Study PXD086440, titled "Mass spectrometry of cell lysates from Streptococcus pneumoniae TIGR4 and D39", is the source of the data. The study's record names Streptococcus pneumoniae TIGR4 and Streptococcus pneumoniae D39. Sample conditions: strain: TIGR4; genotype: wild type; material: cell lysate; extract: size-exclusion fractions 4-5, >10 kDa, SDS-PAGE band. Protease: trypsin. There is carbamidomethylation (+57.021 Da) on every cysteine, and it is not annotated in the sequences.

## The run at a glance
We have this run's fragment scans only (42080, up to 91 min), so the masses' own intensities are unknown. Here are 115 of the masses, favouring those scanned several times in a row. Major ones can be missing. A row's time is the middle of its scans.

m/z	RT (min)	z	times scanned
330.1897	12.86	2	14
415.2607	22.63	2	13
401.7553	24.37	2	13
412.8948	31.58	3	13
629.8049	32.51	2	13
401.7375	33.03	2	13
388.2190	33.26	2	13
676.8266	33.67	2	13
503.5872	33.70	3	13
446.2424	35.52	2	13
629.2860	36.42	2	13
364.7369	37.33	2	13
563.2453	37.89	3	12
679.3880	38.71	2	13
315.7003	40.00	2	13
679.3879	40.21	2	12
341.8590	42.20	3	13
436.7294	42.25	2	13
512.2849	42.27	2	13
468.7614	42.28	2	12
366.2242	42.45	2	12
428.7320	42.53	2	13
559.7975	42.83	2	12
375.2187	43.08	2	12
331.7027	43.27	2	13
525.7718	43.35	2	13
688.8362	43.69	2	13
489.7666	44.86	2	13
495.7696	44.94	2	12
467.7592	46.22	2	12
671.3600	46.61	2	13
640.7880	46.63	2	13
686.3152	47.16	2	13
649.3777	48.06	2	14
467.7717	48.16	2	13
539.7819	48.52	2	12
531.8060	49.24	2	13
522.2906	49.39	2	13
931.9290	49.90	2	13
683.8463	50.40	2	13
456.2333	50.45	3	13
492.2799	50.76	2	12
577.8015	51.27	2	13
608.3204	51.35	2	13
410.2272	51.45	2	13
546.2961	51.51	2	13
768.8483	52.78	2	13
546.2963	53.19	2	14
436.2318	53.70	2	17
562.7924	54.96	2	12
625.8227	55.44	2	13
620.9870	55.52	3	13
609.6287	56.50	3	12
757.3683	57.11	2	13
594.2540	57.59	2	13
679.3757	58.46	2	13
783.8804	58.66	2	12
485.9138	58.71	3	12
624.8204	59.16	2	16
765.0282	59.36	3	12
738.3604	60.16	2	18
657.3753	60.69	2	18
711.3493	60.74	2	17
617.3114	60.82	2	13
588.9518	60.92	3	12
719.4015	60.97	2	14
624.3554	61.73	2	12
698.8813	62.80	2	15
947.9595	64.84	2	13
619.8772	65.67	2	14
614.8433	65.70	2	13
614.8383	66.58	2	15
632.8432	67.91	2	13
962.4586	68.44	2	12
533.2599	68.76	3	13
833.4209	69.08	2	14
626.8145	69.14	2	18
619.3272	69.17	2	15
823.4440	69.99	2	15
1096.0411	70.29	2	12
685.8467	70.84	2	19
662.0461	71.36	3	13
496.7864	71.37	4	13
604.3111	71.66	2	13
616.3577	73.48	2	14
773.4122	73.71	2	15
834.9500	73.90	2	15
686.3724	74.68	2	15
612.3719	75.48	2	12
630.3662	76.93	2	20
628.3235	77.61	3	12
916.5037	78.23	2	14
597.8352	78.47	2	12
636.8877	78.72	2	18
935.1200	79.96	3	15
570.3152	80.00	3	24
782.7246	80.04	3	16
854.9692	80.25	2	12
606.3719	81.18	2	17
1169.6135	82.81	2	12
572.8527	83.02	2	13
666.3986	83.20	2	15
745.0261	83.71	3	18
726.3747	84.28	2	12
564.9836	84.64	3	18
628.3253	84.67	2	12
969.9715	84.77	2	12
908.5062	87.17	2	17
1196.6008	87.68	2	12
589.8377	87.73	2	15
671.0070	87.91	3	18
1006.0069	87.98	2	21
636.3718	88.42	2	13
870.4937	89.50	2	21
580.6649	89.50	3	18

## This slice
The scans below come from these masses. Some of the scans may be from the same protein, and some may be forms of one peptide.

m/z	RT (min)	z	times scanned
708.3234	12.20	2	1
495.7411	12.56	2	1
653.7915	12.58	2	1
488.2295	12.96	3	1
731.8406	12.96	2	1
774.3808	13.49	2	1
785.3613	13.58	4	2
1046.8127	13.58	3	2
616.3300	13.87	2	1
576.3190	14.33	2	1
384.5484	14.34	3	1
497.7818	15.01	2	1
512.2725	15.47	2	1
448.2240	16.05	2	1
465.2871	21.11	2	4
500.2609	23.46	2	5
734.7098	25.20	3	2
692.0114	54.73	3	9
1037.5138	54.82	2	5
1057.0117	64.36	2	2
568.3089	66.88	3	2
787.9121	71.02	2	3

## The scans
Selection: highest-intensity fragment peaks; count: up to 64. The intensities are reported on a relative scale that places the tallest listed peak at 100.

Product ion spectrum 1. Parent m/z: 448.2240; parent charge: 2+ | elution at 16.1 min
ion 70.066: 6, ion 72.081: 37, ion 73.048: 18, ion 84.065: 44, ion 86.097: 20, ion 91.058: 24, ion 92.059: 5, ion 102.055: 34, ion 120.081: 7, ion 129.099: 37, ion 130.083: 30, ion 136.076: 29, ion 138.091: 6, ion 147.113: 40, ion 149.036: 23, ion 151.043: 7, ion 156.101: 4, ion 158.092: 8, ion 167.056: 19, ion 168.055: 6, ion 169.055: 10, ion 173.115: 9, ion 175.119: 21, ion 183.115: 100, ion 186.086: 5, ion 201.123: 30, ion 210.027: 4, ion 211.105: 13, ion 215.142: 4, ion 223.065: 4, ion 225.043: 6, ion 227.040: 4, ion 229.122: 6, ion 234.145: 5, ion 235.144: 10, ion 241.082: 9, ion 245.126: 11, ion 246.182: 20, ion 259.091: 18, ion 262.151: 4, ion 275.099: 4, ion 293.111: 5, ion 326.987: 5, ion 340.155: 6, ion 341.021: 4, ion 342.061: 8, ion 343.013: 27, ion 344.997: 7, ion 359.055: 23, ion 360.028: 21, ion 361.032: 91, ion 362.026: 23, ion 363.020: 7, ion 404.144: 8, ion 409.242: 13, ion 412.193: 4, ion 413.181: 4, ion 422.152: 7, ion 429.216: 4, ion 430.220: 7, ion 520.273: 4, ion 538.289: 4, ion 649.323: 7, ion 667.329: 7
Call: EVEEYVK 99%
From: Choline binding protein A (cbpA, A0A0H2US50)
Assigned peaks: 72.081 [Imm-V]; 102.055 [a1]; 136.076 [Imm-Y]; 147.113 [y1]; 201.123 [a2]; 211.105 [b2-H2O]; 229.122 [b2]; 246.182 [y2]; 340.155 [b3-H2O]; 409.242 [y3]; 520.273 [y4-H2O]; 538.289 [y4]; 649.323 [y5-H2O]; 667.329 [y5]

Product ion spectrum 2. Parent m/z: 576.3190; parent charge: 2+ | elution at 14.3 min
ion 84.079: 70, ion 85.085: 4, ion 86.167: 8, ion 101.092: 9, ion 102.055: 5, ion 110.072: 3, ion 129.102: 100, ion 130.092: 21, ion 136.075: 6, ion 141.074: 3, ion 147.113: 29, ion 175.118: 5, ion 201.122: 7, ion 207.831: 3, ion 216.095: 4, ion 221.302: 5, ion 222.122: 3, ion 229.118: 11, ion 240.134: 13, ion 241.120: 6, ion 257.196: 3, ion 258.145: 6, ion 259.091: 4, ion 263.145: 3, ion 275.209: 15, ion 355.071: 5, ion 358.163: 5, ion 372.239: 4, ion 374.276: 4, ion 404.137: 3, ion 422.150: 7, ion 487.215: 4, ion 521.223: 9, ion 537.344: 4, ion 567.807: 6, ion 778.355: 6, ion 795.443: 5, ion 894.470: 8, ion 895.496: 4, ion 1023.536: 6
Call: KEVEEYVKK 99%
From: Choline binding protein A (cbpA, A0A0H2US50)
Assigned peaks: 102.055 [Imm-E]; 129.102 [y1-H2O]; 136.075 [Imm-Y]; 147.113 [y1]; 240.134 [b2-H2O]; 241.120 [b2-NH3]; 257.196 [y2-H2O]; 258.145 [b2]; 275.209 [y2]; 358.163 [internal-EVE]; 374.276 [y3]; 521.223 [internal-VEEY]; 537.344 [y4]; 567.807 [p-NH3++]; 778.355 [b6]; 1023.536 [y8]

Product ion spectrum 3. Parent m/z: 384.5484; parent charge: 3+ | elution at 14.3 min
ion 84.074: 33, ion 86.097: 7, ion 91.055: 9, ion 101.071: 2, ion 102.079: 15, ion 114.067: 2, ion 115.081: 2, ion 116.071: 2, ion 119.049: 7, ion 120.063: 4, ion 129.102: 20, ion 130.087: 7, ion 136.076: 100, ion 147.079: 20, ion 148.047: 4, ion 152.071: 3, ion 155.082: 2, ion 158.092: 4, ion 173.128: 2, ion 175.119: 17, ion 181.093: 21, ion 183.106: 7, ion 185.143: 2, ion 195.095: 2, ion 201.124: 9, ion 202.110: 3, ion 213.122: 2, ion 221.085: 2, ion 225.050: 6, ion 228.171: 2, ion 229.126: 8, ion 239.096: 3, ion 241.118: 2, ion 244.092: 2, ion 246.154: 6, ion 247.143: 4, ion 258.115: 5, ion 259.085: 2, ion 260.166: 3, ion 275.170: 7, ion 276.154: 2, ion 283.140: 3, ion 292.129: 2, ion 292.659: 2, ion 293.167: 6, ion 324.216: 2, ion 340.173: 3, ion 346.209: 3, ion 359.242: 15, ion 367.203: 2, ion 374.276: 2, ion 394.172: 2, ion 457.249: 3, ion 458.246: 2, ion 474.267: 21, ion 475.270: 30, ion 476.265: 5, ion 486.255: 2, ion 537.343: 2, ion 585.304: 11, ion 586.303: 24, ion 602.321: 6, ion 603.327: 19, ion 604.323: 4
Call: KEVEEYVKK 90%
From: Choline binding protein A (cbpA, A0A0H2US50)
Assigned peaks: 129.102 [y1-H2O]; 130.087 [y1-NH3]; 136.076 [Imm-Y]; 241.118 [b2-NH3]; 374.276 [y3]; 486.255 [b4]; 537.343 [y4]

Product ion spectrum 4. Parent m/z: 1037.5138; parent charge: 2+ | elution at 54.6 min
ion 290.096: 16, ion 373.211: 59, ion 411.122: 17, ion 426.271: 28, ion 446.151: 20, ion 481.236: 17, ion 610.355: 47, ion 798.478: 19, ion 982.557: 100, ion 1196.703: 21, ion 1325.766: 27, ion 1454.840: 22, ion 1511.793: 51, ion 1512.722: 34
Call: SSDSSVGEETLPSPSLKPEK 90%
From: Choline binding protein A (cbpA, A0A0H2US50)
Assigned peaks: 290.096 [b3]; 373.211 [y3]; 426.271 [internal-PSLK]; 446.151 [b5-H2O]; 610.355 [internal-PSPSLK]; 798.478 [y7]; 982.557 [y9]; 1196.703 [y11]; 1511.793 [y14]

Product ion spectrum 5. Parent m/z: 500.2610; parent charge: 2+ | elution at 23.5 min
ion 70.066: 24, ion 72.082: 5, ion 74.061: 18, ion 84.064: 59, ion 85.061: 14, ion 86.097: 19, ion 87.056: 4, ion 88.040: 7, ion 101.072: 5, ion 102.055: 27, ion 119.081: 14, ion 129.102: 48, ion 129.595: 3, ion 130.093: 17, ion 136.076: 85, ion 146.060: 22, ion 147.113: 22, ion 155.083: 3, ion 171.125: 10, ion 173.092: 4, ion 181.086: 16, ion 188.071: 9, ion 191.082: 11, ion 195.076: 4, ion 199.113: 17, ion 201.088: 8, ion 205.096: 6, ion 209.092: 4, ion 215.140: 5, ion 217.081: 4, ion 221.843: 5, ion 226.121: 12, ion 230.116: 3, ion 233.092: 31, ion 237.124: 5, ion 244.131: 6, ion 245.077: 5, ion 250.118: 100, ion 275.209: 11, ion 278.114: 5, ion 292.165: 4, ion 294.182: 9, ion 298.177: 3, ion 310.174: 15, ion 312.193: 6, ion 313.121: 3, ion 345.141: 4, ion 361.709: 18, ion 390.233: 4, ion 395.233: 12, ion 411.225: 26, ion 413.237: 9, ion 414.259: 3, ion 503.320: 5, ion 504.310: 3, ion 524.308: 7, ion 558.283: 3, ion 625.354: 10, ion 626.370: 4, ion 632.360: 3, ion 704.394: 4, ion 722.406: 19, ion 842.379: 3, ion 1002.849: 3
Call: NYPTITYK 99%
From: Choline binding protein A (cbpA, A0A0H2US50)
Assigned peaks: 70.066 [Imm-P]; 74.061 [Imm-T]; 86.097 [Imm-L/I]; 87.056 [a1]; 129.102 [y1-H2O]; 136.076 [Imm-Y]; 147.113 [y1]; 215.140 [internal-TI]; 250.118 [a2]; 278.114 [b2]; 292.165 [y2-H2O]; 294.182 [internal-PTI-H2O]; 310.174 [y2]; 312.193 [internal-PTI]; 361.709 [y6++]; 411.225 [y3]; 413.237 [internal-PTIT]; 524.308 [y4]; 625.354 [y5]; 704.394 [y6-H2O]; 722.406 [y6]

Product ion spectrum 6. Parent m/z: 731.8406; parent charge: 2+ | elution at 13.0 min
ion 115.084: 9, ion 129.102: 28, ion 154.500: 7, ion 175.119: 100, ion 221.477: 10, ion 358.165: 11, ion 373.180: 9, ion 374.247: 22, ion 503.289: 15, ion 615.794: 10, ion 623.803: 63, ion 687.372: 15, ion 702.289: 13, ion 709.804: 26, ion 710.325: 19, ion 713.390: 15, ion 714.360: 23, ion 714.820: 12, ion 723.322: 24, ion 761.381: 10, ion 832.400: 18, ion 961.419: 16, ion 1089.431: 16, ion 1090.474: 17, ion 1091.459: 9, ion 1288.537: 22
Call: TDREEAEEEAKR 99%
From: Choline binding protein A (cbpA, A0A0H2US50)
Assigned peaks: 175.119 [y1]; 373.180 [b3]; 374.247 [y3]; 503.289 [y4]; 623.803 [y10++]; 702.289 [b6]; 723.322 [p-NH3++]; 761.381 [y6]; 832.400 [y7]; 1089.431 [b9]; 1090.474 [y9]; 1288.537 [b11]

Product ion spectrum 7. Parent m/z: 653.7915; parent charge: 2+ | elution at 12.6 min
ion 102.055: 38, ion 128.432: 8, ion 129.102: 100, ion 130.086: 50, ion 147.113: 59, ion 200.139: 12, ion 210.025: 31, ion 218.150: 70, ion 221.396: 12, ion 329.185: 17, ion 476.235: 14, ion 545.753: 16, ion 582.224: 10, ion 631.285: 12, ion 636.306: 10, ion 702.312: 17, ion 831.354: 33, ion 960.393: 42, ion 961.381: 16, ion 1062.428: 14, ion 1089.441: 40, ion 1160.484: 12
Relative to scan 6, this peptide measures about 156.10 Da lighter. Shared peaks include that scan's b9. Shifted by that mass, divided by the ion's charge: scan 6's y3 to 218.150 (y2 here), y10++ to 545.753 (y9++ here).
Call: TDREEAEEEAK 99%
From: Choline binding protein A (cbpA, A0A0H2US50)
Assigned peaks: 102.055 [Imm-E]; 129.102 [y1-H2O]; 130.086 [y1-NH3]; 147.113 [y1]; 200.139 [y2-H2O]; 218.150 [y2]; 329.185 [y3-H2O]; 476.235 [y4]; 545.753 [y9++]; 702.312 [b6]; 831.354 [b7]; 960.393 [b8]; 1089.441 [b9]; 1160.484 [b10]

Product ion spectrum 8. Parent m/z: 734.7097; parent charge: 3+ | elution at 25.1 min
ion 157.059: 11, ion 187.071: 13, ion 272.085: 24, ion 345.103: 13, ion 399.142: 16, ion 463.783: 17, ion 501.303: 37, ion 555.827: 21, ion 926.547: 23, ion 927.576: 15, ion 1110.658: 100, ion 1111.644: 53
Call: SSDSSVGEETLPSPSLKPEKK 60%
From: Choline binding protein A (cbpA, A0A0H2US50), if the peptide is right
Assigned peaks: 157.059 [b2-H2O]; 187.071 [internal-GE]; 272.085 [b3-H2O]; 463.783 [y8++]; 501.303 [y4]; 555.827 [y10++]; 1110.658 [y10]

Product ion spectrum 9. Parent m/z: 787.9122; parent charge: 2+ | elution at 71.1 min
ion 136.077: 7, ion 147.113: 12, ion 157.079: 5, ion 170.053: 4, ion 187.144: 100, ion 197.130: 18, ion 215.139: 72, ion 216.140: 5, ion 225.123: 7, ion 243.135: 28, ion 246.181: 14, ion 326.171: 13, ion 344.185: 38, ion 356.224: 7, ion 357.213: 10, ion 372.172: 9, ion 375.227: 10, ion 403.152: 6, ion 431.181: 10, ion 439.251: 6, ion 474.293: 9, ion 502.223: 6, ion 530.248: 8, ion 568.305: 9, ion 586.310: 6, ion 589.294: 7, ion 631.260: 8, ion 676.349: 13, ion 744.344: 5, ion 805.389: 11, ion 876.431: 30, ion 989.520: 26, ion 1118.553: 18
Call: TLELEIAESDVEVK 50%; or TIELEIAESDVEVK 50%
I/L variants: identical fragment masses.
From: Choline binding protein A (cbpA, A0A0H2US50)
Assigned peaks for the first candidate: 147.113 [y1]; 187.144 [a2]; 197.130 [b2-H2O]; 215.139 [b2]; 225.123 [internal-LE-H2O]; 243.135 [internal-LE]; 246.181 [y2]; 326.171 [b3-H2O]; 344.185 [b3]; 357.213 [y3-H2O]; 375.227 [y3]; 431.181 [internal-ESDV]; 439.251 [b4-H2O]; 474.293 [y4]; 568.305 [b5-H2O]; 586.310 [b5]; 676.349 [y6]; 805.389 [y7]; 876.431 [y8]; 989.520 [y9]; 1118.553 [y10]

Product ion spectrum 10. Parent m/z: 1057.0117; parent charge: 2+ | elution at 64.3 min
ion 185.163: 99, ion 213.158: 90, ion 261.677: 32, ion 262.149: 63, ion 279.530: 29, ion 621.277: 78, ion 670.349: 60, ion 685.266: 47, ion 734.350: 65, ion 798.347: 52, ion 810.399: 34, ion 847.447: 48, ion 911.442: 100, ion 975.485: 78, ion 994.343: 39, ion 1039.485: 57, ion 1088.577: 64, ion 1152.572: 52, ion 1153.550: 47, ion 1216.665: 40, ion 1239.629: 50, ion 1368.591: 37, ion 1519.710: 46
Call: IVESTSESQLQILM(ox)M(ox)ESR 90%
From: Choline binding protein A (cbpA, A0A0H2US50)
Assigned peaks: 185.163 [a2]; 213.158 [b2]; 262.149 [y2]; 685.266 [y5]; 734.350 [y6-CH4SO]; 798.347 [y6]; 911.442 [y7]; 975.485 [y8-CH4SO]; 1039.485 [y8]; 1088.577 [y9-CH4SO]; 1152.572 [y9]

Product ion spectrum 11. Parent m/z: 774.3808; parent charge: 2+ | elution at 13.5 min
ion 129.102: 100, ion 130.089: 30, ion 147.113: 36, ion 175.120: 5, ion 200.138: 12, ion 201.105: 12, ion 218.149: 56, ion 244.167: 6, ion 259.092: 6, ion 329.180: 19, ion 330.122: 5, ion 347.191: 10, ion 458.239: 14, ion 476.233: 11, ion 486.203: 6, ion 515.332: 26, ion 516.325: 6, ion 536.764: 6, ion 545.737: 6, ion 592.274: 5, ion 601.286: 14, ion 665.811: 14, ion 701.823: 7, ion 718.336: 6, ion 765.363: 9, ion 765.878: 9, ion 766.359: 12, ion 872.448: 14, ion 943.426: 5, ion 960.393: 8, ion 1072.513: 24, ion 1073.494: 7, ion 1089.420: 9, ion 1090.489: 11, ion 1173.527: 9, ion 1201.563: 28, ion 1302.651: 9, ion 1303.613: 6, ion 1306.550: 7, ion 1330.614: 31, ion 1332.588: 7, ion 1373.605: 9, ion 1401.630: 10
Compared with scan 7, the neutral mass is about 241.18 Da heavier. The peaks in common include that scan's y1, y2 and y4. Shifted by that mass: that scan's b7 to 1072.513 (b9 here), b8 to 1201.563 (b10 here), b9 to 1330.614 (b11 here).
Call: IKTDREEAEEEAK 99%
From: Choline binding protein A (cbpA, A0A0H2US50)
Assigned peaks: 129.102 [y1-H2O]; 147.113 [y1]; 200.138 [y2-H2O]; 218.149 [y2]; 259.092 [internal-EE]; 329.180 [y3-H2O]; 347.191 [y3]; 476.233 [y4]; 536.764 [b9++]; 592.274 [b10-H2O++]; 601.286 [b10++]; 665.811 [b11++]; 765.363 [p-H2O++]; 765.878 [p-NH3++]; 872.448 [b7]; 1072.513 [b9]; 1073.494 [y9-NH3]; 1090.489 [y9]; 1201.563 [b10]; 1306.550 [y11]; 1330.614 [b11]; 1401.630 [b12]

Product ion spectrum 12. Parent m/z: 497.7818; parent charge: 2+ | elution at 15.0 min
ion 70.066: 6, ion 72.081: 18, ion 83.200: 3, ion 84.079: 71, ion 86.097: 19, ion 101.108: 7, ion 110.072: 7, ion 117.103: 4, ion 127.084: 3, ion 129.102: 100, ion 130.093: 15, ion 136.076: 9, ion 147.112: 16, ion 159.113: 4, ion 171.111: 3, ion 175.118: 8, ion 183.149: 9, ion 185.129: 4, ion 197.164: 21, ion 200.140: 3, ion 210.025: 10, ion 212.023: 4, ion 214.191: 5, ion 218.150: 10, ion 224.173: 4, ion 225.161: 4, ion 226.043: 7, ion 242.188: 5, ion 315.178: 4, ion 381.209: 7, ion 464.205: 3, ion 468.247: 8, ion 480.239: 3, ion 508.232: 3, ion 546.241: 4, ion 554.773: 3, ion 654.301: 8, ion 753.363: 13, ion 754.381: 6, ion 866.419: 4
Call: KIVGESYAK 99%
From: Choline binding protein A (cbpA, A0A0H2US50)
Assigned peaks: 72.081 [Imm-V]; 84.079 [Imm-K-NH3]; 86.097 [Imm-L/I]; 101.108 [a1]; 129.102 [y1-H2O]; 136.076 [Imm-Y]; 147.112 [y1]; 200.140 [y2-H2O]; 214.191 [a2]; 218.150 [y2]; 224.173 [b2-H2O]; 225.161 [b2-NH3]; 242.188 [b2]; 381.209 [y3]; 468.247 [y4]; 654.301 [y6]; 753.363 [y7]

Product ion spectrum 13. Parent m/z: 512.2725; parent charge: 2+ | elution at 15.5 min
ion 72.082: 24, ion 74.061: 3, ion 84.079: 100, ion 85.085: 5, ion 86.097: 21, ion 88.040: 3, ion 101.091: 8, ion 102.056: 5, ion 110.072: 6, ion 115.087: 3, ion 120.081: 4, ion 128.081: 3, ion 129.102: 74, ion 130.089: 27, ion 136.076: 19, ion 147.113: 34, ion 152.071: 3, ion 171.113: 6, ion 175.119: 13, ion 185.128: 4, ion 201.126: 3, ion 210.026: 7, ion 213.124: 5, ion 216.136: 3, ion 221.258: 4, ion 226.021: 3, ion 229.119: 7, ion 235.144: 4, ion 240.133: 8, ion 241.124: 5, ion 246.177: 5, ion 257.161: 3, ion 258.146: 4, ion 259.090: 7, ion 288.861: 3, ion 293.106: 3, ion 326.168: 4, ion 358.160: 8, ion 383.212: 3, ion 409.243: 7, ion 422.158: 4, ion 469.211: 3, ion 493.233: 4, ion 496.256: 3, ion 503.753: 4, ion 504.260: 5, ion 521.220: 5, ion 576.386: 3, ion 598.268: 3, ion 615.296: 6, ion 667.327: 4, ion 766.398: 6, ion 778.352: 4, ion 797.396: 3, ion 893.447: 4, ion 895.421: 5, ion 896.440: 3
Relative to scan 2, the neutral mass is about 128.09 Da lighter. Recurring here: scan 2's b2, b6 and y1. Shifted by that mass: scan 2's y3 to 246.177 (y2 here), y4 to 409.243 (y3 here).
Call: KEVEEYVK 99%
From: Choline binding protein A (cbpA, A0A0H2US50)
Assigned peaks: 72.082 [Imm-V]; 84.079 [Imm-K-NH3]; 102.056 [Imm-E]; 129.102 [y1-H2O]; 136.076 [Imm-Y]; 147.113 [y1]; 240.133 [b2-H2O]; 246.177 [y2]; 258.146 [b2]; 358.160 [internal-EVE]; 409.243 [y3]; 422.158 [internal-EEY]; 503.753 [p-NH3++]; 504.260 [p-NH3++ 13C]; 521.220 [internal-VEEY]; 598.268 [b5-NH3]; 615.296 [b5]; 667.327 [y5]; 766.398 [y6]; 778.352 [b6]

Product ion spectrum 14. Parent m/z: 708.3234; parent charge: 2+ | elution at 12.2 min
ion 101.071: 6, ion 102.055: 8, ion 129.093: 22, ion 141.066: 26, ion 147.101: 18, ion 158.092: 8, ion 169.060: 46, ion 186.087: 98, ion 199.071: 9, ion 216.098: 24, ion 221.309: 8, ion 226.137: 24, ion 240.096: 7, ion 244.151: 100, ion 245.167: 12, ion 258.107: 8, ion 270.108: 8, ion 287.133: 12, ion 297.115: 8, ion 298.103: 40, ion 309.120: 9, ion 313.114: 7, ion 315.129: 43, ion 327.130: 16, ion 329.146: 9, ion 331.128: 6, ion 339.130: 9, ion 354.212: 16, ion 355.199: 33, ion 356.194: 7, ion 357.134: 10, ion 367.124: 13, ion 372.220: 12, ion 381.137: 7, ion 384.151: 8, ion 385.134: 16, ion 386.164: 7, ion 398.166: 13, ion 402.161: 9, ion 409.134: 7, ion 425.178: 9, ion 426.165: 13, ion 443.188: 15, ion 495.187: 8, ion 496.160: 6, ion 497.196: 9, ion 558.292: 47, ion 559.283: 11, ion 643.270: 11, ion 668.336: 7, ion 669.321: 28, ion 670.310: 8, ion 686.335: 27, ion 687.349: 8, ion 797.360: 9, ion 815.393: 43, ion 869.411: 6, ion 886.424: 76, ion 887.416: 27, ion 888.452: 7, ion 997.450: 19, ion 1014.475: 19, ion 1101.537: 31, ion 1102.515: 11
Call: ANESQAEQGEQPK 99%
From: Choline binding protein A (cbpA, A0A0H2US50)
Assigned peaks: 101.071 [Imm-Q]; 102.055 [Imm-E]; 158.092 [a2]; 169.060 [b2-NH3]; 186.087 [b2]; 216.098 [internal-SQ]; 240.096 [internal-EQ-H2O]; 258.107 [internal-EQ]; 287.133 [a3]; 297.115 [b3-H2O]; 298.103 [b3-NH3]; 315.129 [b3]; 329.146 [internal-QAE]; 354.212 [y3-H2O]; 355.199 [y3-NH3]; 372.220 [y3]; 384.151 [b4-H2O]; 385.134 [b4-NH3]; 386.164 [internal-AEQG]; 402.161 [b4]; 443.188 [internal-QGEQ]; 558.292 [y5]; 668.336 [y6-H2O]; 669.321 [y6-NH3]; 686.335 [y6]; 815.393 [y7]; 869.411 [y8-NH3]; 886.424 [y8]; 997.450 [y9-NH3]; 1014.475 [y9]; 1101.537 [y10]

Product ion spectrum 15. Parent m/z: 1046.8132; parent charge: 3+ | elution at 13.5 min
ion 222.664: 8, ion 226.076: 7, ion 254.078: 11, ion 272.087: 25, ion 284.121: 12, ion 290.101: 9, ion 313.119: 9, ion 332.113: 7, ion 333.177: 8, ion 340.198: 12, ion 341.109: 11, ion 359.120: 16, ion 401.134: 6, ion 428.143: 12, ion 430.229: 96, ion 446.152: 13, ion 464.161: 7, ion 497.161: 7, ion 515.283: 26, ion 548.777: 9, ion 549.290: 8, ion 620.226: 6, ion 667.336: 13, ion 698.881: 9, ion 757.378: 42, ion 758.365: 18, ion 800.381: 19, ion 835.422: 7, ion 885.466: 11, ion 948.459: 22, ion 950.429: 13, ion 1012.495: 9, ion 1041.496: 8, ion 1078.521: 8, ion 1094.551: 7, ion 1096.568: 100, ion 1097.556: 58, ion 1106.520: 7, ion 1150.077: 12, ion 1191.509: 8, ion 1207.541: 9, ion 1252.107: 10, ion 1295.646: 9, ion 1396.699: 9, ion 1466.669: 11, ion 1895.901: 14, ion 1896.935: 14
Call: DSSSSSSSDSSTKPEASDTAKPNKPTEPGEK 90%
From: Choline binding protein A (cbpA, A0A0H2US50)
Assigned peaks: 272.087 [b3-H2O]; 284.121 [internal-EPG]; 290.101 [b3]; 333.177 [y3]; 340.198 [internal-KPN]; 359.120 [b4-H2O]; 430.229 [y4]; 446.152 [b5-H2O]; 464.161 [b5]; 548.777 [y10++]; 620.226 [b7-H2O]; 667.336 [internal-PNKPTE]; 698.881 [y13++]; 757.378 [y7]; 835.422 [y16++]; 885.466 [y8]; 948.459 [y18++]; 1096.568 [y10]; 1097.556 [y21-H2O++]; 1150.077 [y22++]; 1191.509 [b24++]; 1895.901 [y18]

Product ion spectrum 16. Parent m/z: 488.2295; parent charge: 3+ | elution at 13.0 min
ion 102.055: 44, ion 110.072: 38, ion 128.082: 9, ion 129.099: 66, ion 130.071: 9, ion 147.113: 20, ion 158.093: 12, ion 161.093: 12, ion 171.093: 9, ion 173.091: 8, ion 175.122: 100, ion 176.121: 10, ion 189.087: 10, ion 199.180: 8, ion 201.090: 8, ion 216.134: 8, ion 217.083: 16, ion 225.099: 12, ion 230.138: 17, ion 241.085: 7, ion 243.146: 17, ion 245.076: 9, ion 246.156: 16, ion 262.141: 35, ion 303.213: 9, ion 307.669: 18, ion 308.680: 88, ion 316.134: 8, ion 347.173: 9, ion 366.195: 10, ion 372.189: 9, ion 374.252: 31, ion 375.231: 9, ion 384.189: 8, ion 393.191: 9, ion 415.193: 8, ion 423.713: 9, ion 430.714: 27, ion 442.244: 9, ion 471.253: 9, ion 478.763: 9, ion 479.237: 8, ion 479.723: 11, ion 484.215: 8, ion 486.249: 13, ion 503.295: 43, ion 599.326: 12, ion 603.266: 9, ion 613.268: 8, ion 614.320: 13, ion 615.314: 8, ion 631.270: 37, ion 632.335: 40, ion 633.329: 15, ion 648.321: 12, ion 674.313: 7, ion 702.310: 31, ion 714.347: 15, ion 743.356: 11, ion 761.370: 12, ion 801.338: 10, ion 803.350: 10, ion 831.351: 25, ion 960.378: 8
Same neutral mass as scan 6, in a different charge state and at about the same time. The peaks in common include scan 6's y1, y3, y4 and y6.
Call: TDREEAEEEAKR 99%
From: Choline binding protein A (cbpA, A0A0H2US50)
Assigned peaks: 102.055 [Imm-E]; 158.093 [y1-NH3]; 175.122 [y1]; 189.087 [a2]; 217.083 [b2]; 243.146 [y4-H2O++]; 303.213 [y2]; 307.669 [y5-H2O++]; 316.134 [b5++]; 372.189 [y6-H2O++]; 374.252 [y3]; 415.193 [internal-REE]; 484.215 [b4-H2O]; 503.295 [y4]; 613.268 [b5-H2O]; 614.320 [y5-H2O]; 615.314 [y5-NH3]; 631.270 [b5]; 632.335 [y5]; 674.313 [a6]; 702.310 [b6]; 743.356 [y6-H2O]; 761.370 [y6]; 803.350 [a7]; 831.351 [b7]; 960.378 [b8]

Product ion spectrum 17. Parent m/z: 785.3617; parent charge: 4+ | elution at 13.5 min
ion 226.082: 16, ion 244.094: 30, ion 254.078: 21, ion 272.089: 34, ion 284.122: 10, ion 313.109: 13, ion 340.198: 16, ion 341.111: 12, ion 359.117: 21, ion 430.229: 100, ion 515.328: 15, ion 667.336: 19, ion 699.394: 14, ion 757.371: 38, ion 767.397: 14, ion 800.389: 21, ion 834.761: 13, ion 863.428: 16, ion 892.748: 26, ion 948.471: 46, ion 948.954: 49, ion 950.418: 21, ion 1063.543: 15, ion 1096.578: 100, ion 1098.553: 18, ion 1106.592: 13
The same neutral mass as scan 15, at another charge and at about the same time. Shared peaks include scan 15's y4, y7, y10 and y18++.
Call: DSSSSSSSDSSTKPEASDTAKPNKPTEPGEK 60%
From: Choline binding protein A (cbpA, A0A0H2US50), if the peptide is right
Assigned peaks: 272.089 [b3-H2O]; 284.122 [internal-EPG]; 340.198 [internal-KPN]; 359.117 [b4-H2O]; 430.229 [y4]; 757.371 [y7]; 863.428 [y25+++]; 948.471 [y18++]; 1096.578 [y10]

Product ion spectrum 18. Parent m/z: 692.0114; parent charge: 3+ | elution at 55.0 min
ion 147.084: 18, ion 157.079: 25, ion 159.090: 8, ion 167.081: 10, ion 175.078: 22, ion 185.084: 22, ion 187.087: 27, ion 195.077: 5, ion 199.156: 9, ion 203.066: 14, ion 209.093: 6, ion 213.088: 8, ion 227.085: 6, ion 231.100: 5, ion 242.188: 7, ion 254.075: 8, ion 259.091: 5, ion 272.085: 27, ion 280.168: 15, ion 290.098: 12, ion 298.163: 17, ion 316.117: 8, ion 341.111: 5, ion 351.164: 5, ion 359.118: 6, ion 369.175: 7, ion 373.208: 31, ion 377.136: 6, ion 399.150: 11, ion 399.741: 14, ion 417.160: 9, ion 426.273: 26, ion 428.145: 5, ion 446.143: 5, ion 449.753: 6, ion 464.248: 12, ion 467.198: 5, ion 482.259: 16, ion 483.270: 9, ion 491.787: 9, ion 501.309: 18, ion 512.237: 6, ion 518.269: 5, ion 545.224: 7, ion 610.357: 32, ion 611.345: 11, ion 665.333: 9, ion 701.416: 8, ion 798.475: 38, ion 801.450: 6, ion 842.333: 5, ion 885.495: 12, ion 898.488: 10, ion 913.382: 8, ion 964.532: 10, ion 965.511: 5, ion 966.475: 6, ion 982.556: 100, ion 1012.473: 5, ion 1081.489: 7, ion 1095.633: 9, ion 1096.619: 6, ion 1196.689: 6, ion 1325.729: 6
Same neutral mass as scan 4, at another charge and at about the same time. Shared peaks include that scan's b3, y3, y7, y9 and y11.
Call: SSDSSVGEETLPSPSLKPEK 99%
From: Choline binding protein A (cbpA, A0A0H2US50)
Assigned peaks: 203.066 [internal-SD]; 213.088 [internal-ET-H2O]; 231.100 [internal-ET]; 242.188 [internal-LK]; 259.091 [internal-EE]; 272.085 [b3-H2O]; 290.098 [b3]; 316.117 [internal-GEE]; 359.118 [b4-H2O]; 369.175 [internal-PSPS]; 373.208 [y3]; 377.136 [b4]; 399.741 [y7++]; 417.160 [internal-GEET]; 426.273 [internal-PSLK]; 446.143 [b5-H2O]; 482.259 [internal-PSPSL]; 483.270 [y9-NH3++]; 491.787 [y9++]; 501.309 [y4]; 545.224 [b6-H2O]; 610.357 [internal-PSPSLK]; 701.416 [y6]; 798.475 [y7]; 885.495 [y8]; 964.532 [y9-H2O]; 965.511 [y9-NH3]; 982.556 [y9]; 1095.633 [y10]; 1196.689 [y11]; 1325.729 [y12]

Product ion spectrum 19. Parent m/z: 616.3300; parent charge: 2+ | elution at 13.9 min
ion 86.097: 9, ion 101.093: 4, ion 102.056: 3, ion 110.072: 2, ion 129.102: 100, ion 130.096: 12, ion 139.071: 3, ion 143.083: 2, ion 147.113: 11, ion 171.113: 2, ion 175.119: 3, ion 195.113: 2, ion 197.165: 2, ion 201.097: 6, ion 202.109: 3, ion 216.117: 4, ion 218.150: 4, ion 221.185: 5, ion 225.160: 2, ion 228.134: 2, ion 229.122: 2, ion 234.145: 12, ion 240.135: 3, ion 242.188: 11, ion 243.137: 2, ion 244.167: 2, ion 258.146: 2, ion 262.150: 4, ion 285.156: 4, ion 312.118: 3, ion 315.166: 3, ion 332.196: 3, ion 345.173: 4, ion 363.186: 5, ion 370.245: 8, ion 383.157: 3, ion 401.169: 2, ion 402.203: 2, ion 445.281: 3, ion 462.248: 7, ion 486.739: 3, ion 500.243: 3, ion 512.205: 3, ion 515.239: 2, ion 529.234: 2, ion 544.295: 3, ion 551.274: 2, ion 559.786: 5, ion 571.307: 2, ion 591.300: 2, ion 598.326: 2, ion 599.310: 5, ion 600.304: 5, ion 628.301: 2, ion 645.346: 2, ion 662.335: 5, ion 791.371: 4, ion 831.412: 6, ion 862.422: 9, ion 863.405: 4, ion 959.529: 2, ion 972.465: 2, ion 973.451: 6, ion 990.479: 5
Call: IKQAEAEVESK 99%
From: Choline binding protein A (cbpA, A0A0H2US50)
Assigned peaks: 86.097 [Imm-L/I]; 102.056 [Imm-E]; 129.102 [y1-H2O]; 147.113 [y1]; 225.160 [b2-NH3]; 234.145 [y2]; 242.188 [b2]; 345.173 [y3-H2O]; 363.186 [y3]; 370.245 [b3]; 401.169 [internal-AEAE]; 462.248 [y4]; 486.739 [y9-H2O++]; 551.274 [y10-NH3++]; 559.786 [y10++]; 591.300 [y5]; 662.335 [y6]; 791.371 [y7]; 862.422 [y8]; 972.465 [y9-H2O]; 973.451 [y9-NH3]; 990.479 [y9]

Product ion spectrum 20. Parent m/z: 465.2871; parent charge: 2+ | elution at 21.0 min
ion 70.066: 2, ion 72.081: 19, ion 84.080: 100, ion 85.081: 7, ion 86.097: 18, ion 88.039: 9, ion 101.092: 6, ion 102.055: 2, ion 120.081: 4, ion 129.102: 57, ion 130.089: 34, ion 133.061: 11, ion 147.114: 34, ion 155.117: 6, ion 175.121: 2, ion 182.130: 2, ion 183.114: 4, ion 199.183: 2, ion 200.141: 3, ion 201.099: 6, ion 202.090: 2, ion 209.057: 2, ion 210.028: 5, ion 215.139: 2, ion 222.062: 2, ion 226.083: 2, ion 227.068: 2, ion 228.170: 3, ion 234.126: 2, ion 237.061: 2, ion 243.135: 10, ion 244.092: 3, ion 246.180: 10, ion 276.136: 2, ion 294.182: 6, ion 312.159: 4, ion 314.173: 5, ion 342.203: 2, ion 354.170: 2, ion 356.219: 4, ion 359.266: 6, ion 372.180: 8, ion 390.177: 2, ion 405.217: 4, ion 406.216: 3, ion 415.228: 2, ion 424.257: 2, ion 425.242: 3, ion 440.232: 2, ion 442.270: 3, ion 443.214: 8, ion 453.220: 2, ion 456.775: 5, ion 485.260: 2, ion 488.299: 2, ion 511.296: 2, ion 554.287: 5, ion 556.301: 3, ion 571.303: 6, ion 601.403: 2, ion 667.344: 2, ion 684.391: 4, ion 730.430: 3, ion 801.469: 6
Call: KAELELVK 99%
From: Choline binding protein A (cbpA, A0A0H2US50)
Assigned peaks: 72.081 [Imm-V]; 84.080 [Imm-K-NH3]; 86.097 [Imm-L/I]; 102.055 [Imm-E]; 129.102 [y1-H2O]; 130.089 [y1-NH3]; 147.114 [y1]; 182.130 [b2-H2O]; 183.114 [b2-NH3]; 200.141 [b2]; 228.170 [y2-H2O]; 246.180 [y2]; 312.159 [b3-NH3]; 314.173 [internal-AEL]; 342.203 [internal-ELV]; 356.219 [internal-LEL]; 359.266 [y3]; 424.257 [b4-H2O]; 425.242 [b4-NH3]; 442.270 [b4]; 443.214 [internal-AELE]; 456.775 [p-NH3++]; 485.260 [internal-ELEL]; 488.299 [y4]; 554.287 [b5-NH3]; 571.303 [b5]; 601.403 [y5]; 684.391 [b6]; 730.430 [y6]; 801.469 [y7]

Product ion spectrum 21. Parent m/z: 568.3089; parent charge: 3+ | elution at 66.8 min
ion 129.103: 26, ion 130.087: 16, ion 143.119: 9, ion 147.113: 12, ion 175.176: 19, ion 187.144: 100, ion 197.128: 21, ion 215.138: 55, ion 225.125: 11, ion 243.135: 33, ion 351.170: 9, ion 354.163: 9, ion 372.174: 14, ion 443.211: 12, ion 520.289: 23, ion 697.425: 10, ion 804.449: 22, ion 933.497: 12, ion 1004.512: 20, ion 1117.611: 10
Call: TLELEIAESDVEVKK 45%; or TIELEIAESDVEVKK 45%
I/L variants: identical fragment masses.
From: Choline binding protein A (cbpA, A0A0H2US50)
Assigned peaks for the first candidate: 129.103 [y1-H2O]; 130.087 [y1-NH3]; 147.113 [y1]; 187.144 [a2]; 197.128 [b2-H2O]; 215.138 [b2]; 225.125 [internal-LE-H2O]; 243.135 [internal-LE]; 354.163 [internal-ELE-H2O]; 372.174 [internal-ELE]; 443.211 [internal-EIAE]; 804.449 [y7]; 933.497 [y8]; 1004.512 [y9]; 1117.611 [y10]

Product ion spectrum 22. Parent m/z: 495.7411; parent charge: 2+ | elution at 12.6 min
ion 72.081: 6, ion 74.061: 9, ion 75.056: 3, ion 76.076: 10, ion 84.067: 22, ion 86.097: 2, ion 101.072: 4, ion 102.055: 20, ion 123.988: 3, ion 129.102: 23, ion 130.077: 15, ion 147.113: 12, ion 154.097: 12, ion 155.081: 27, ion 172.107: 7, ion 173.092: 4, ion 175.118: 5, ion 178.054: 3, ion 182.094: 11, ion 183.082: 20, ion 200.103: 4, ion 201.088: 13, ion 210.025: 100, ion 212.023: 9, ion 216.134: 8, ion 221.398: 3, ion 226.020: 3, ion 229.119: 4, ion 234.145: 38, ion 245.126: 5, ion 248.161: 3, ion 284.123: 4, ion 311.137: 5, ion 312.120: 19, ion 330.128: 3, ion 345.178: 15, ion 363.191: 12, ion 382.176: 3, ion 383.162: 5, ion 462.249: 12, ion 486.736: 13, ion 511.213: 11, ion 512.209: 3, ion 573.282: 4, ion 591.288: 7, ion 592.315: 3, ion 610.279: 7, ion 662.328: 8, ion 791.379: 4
Against scan 19, the neutral mass is about 241.18 Da lighter. Shared peaks include scan 19's y1, y2, y3, y4, y5, y6 and y7.
Call: QAEAEVESK 99%
From: Choline binding protein A (cbpA, A0A0H2US50)
Assigned peaks: 72.081 [Imm-V]; 101.072 [a1]; 102.055 [Imm-E]; 129.102 [y1-H2O]; 147.113 [y1]; 172.107 [a2]; 182.094 [b2-H2O]; 200.103 [b2]; 216.134 [y2-H2O]; 234.145 [y2]; 311.137 [b3-H2O]; 312.120 [b3-NH3]; 330.128 [internal-EAE]; 345.178 [y3-H2O]; 363.191 [y3]; 382.176 [b4-H2O]; 383.162 [b4-NH3]; 462.249 [y4]; 486.736 [p-H2O++]; 511.213 [b5-H2O]; 512.209 [b5-NH3]; 573.282 [y5-H2O]; 591.288 [y5]; 610.279 [b6-H2O]; 662.328 [y6]; 791.379 [y7]

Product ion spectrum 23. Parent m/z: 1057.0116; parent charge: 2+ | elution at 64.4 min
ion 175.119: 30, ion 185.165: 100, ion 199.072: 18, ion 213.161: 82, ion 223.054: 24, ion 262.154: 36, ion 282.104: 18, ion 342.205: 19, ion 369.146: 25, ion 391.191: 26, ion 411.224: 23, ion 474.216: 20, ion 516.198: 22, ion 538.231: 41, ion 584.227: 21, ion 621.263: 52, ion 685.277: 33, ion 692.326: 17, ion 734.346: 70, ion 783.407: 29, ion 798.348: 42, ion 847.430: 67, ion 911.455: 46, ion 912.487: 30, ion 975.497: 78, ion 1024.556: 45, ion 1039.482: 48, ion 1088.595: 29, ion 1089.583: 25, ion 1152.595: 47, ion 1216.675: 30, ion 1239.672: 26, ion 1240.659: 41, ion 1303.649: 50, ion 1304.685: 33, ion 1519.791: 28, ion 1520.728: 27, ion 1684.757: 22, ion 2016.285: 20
The same precursor as scan 10 and at about the same time. Recurring here: scan 10's b2, y2, y5, y6, y8 and y9.
Call: IVESTSESQLQILM(ox)M(ox)ESR 99%
From: Choline binding protein A (cbpA, A0A0H2US50)
Assigned peaks: 175.119 [y1]; 185.165 [a2]; 213.161 [b2]; 262.154 [y2]; 342.205 [b3]; 391.191 [y3]; 411.224 [b4-H2O]; 538.231 [y4]; 685.277 [y5]; 798.348 [y6]; 975.497 [y8-CH4SO]; 1039.482 [y8]; 1152.595 [y9]; 1684.757 [y14]

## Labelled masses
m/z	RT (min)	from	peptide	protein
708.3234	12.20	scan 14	ANESQAEQGEQPK	cbpA
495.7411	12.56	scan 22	QAEAEVESK	cbpA
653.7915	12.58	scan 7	TDREEAEEEAK	cbpA
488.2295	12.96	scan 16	TDREEAEEEAKR	cbpA
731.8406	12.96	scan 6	TDREEAEEEAKR	cbpA
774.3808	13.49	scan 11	IKTDREEAEEEAK	cbpA
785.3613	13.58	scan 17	DSSSSSSSDSSTKPEASDTAKPNKPTEPGEK (uncertain)	cbpA, if the peptide is right
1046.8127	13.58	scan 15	DSSSSSSSDSSTKPEASDTAKPNKPTEPGEK	cbpA
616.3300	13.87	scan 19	IKQAEAEVESK	cbpA
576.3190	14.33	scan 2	KEVEEYVKK	cbpA
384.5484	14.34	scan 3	KEVEEYVKK	cbpA
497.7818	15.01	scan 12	KIVGESYAK	cbpA
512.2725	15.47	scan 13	KEVEEYVK	cbpA
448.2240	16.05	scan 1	EVEEYVK	cbpA
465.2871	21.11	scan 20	KAELELVK	cbpA
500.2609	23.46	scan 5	NYPTITYK	cbpA
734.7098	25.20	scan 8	SSDSSVGEETLPSPSLKPEKK (uncertain)	cbpA, if the peptide is right
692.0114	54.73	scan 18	SSDSSVGEETLPSPSLKPEK	cbpA
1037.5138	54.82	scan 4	SSDSSVGEETLPSPSLKPEK	cbpA
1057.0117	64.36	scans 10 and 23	IVESTSESQLQILM(ox)M(ox)ESR	cbpA
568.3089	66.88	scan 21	TLELEIAESDVEVKK (I or L uncertain)	cbpA
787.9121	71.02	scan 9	TLELEIAESDVEVK (I or L uncertain)	cbpA

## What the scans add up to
- Scans 1, 2, 3, 4, 5, 6, 7, 9, 10, 11, 12, 13, 14, 15, 16, 18, 19, 20, 21, 22 and 23: 17 peptides of Choline binding protein A (cbpA, A0A0H2US50). These scans cover residues 53-65, 76-92, 119-136, 149-179, 204-233, 245-255, 265-278 and 312-331 of its 693 residues. Scans 8 and 17 may belong here too.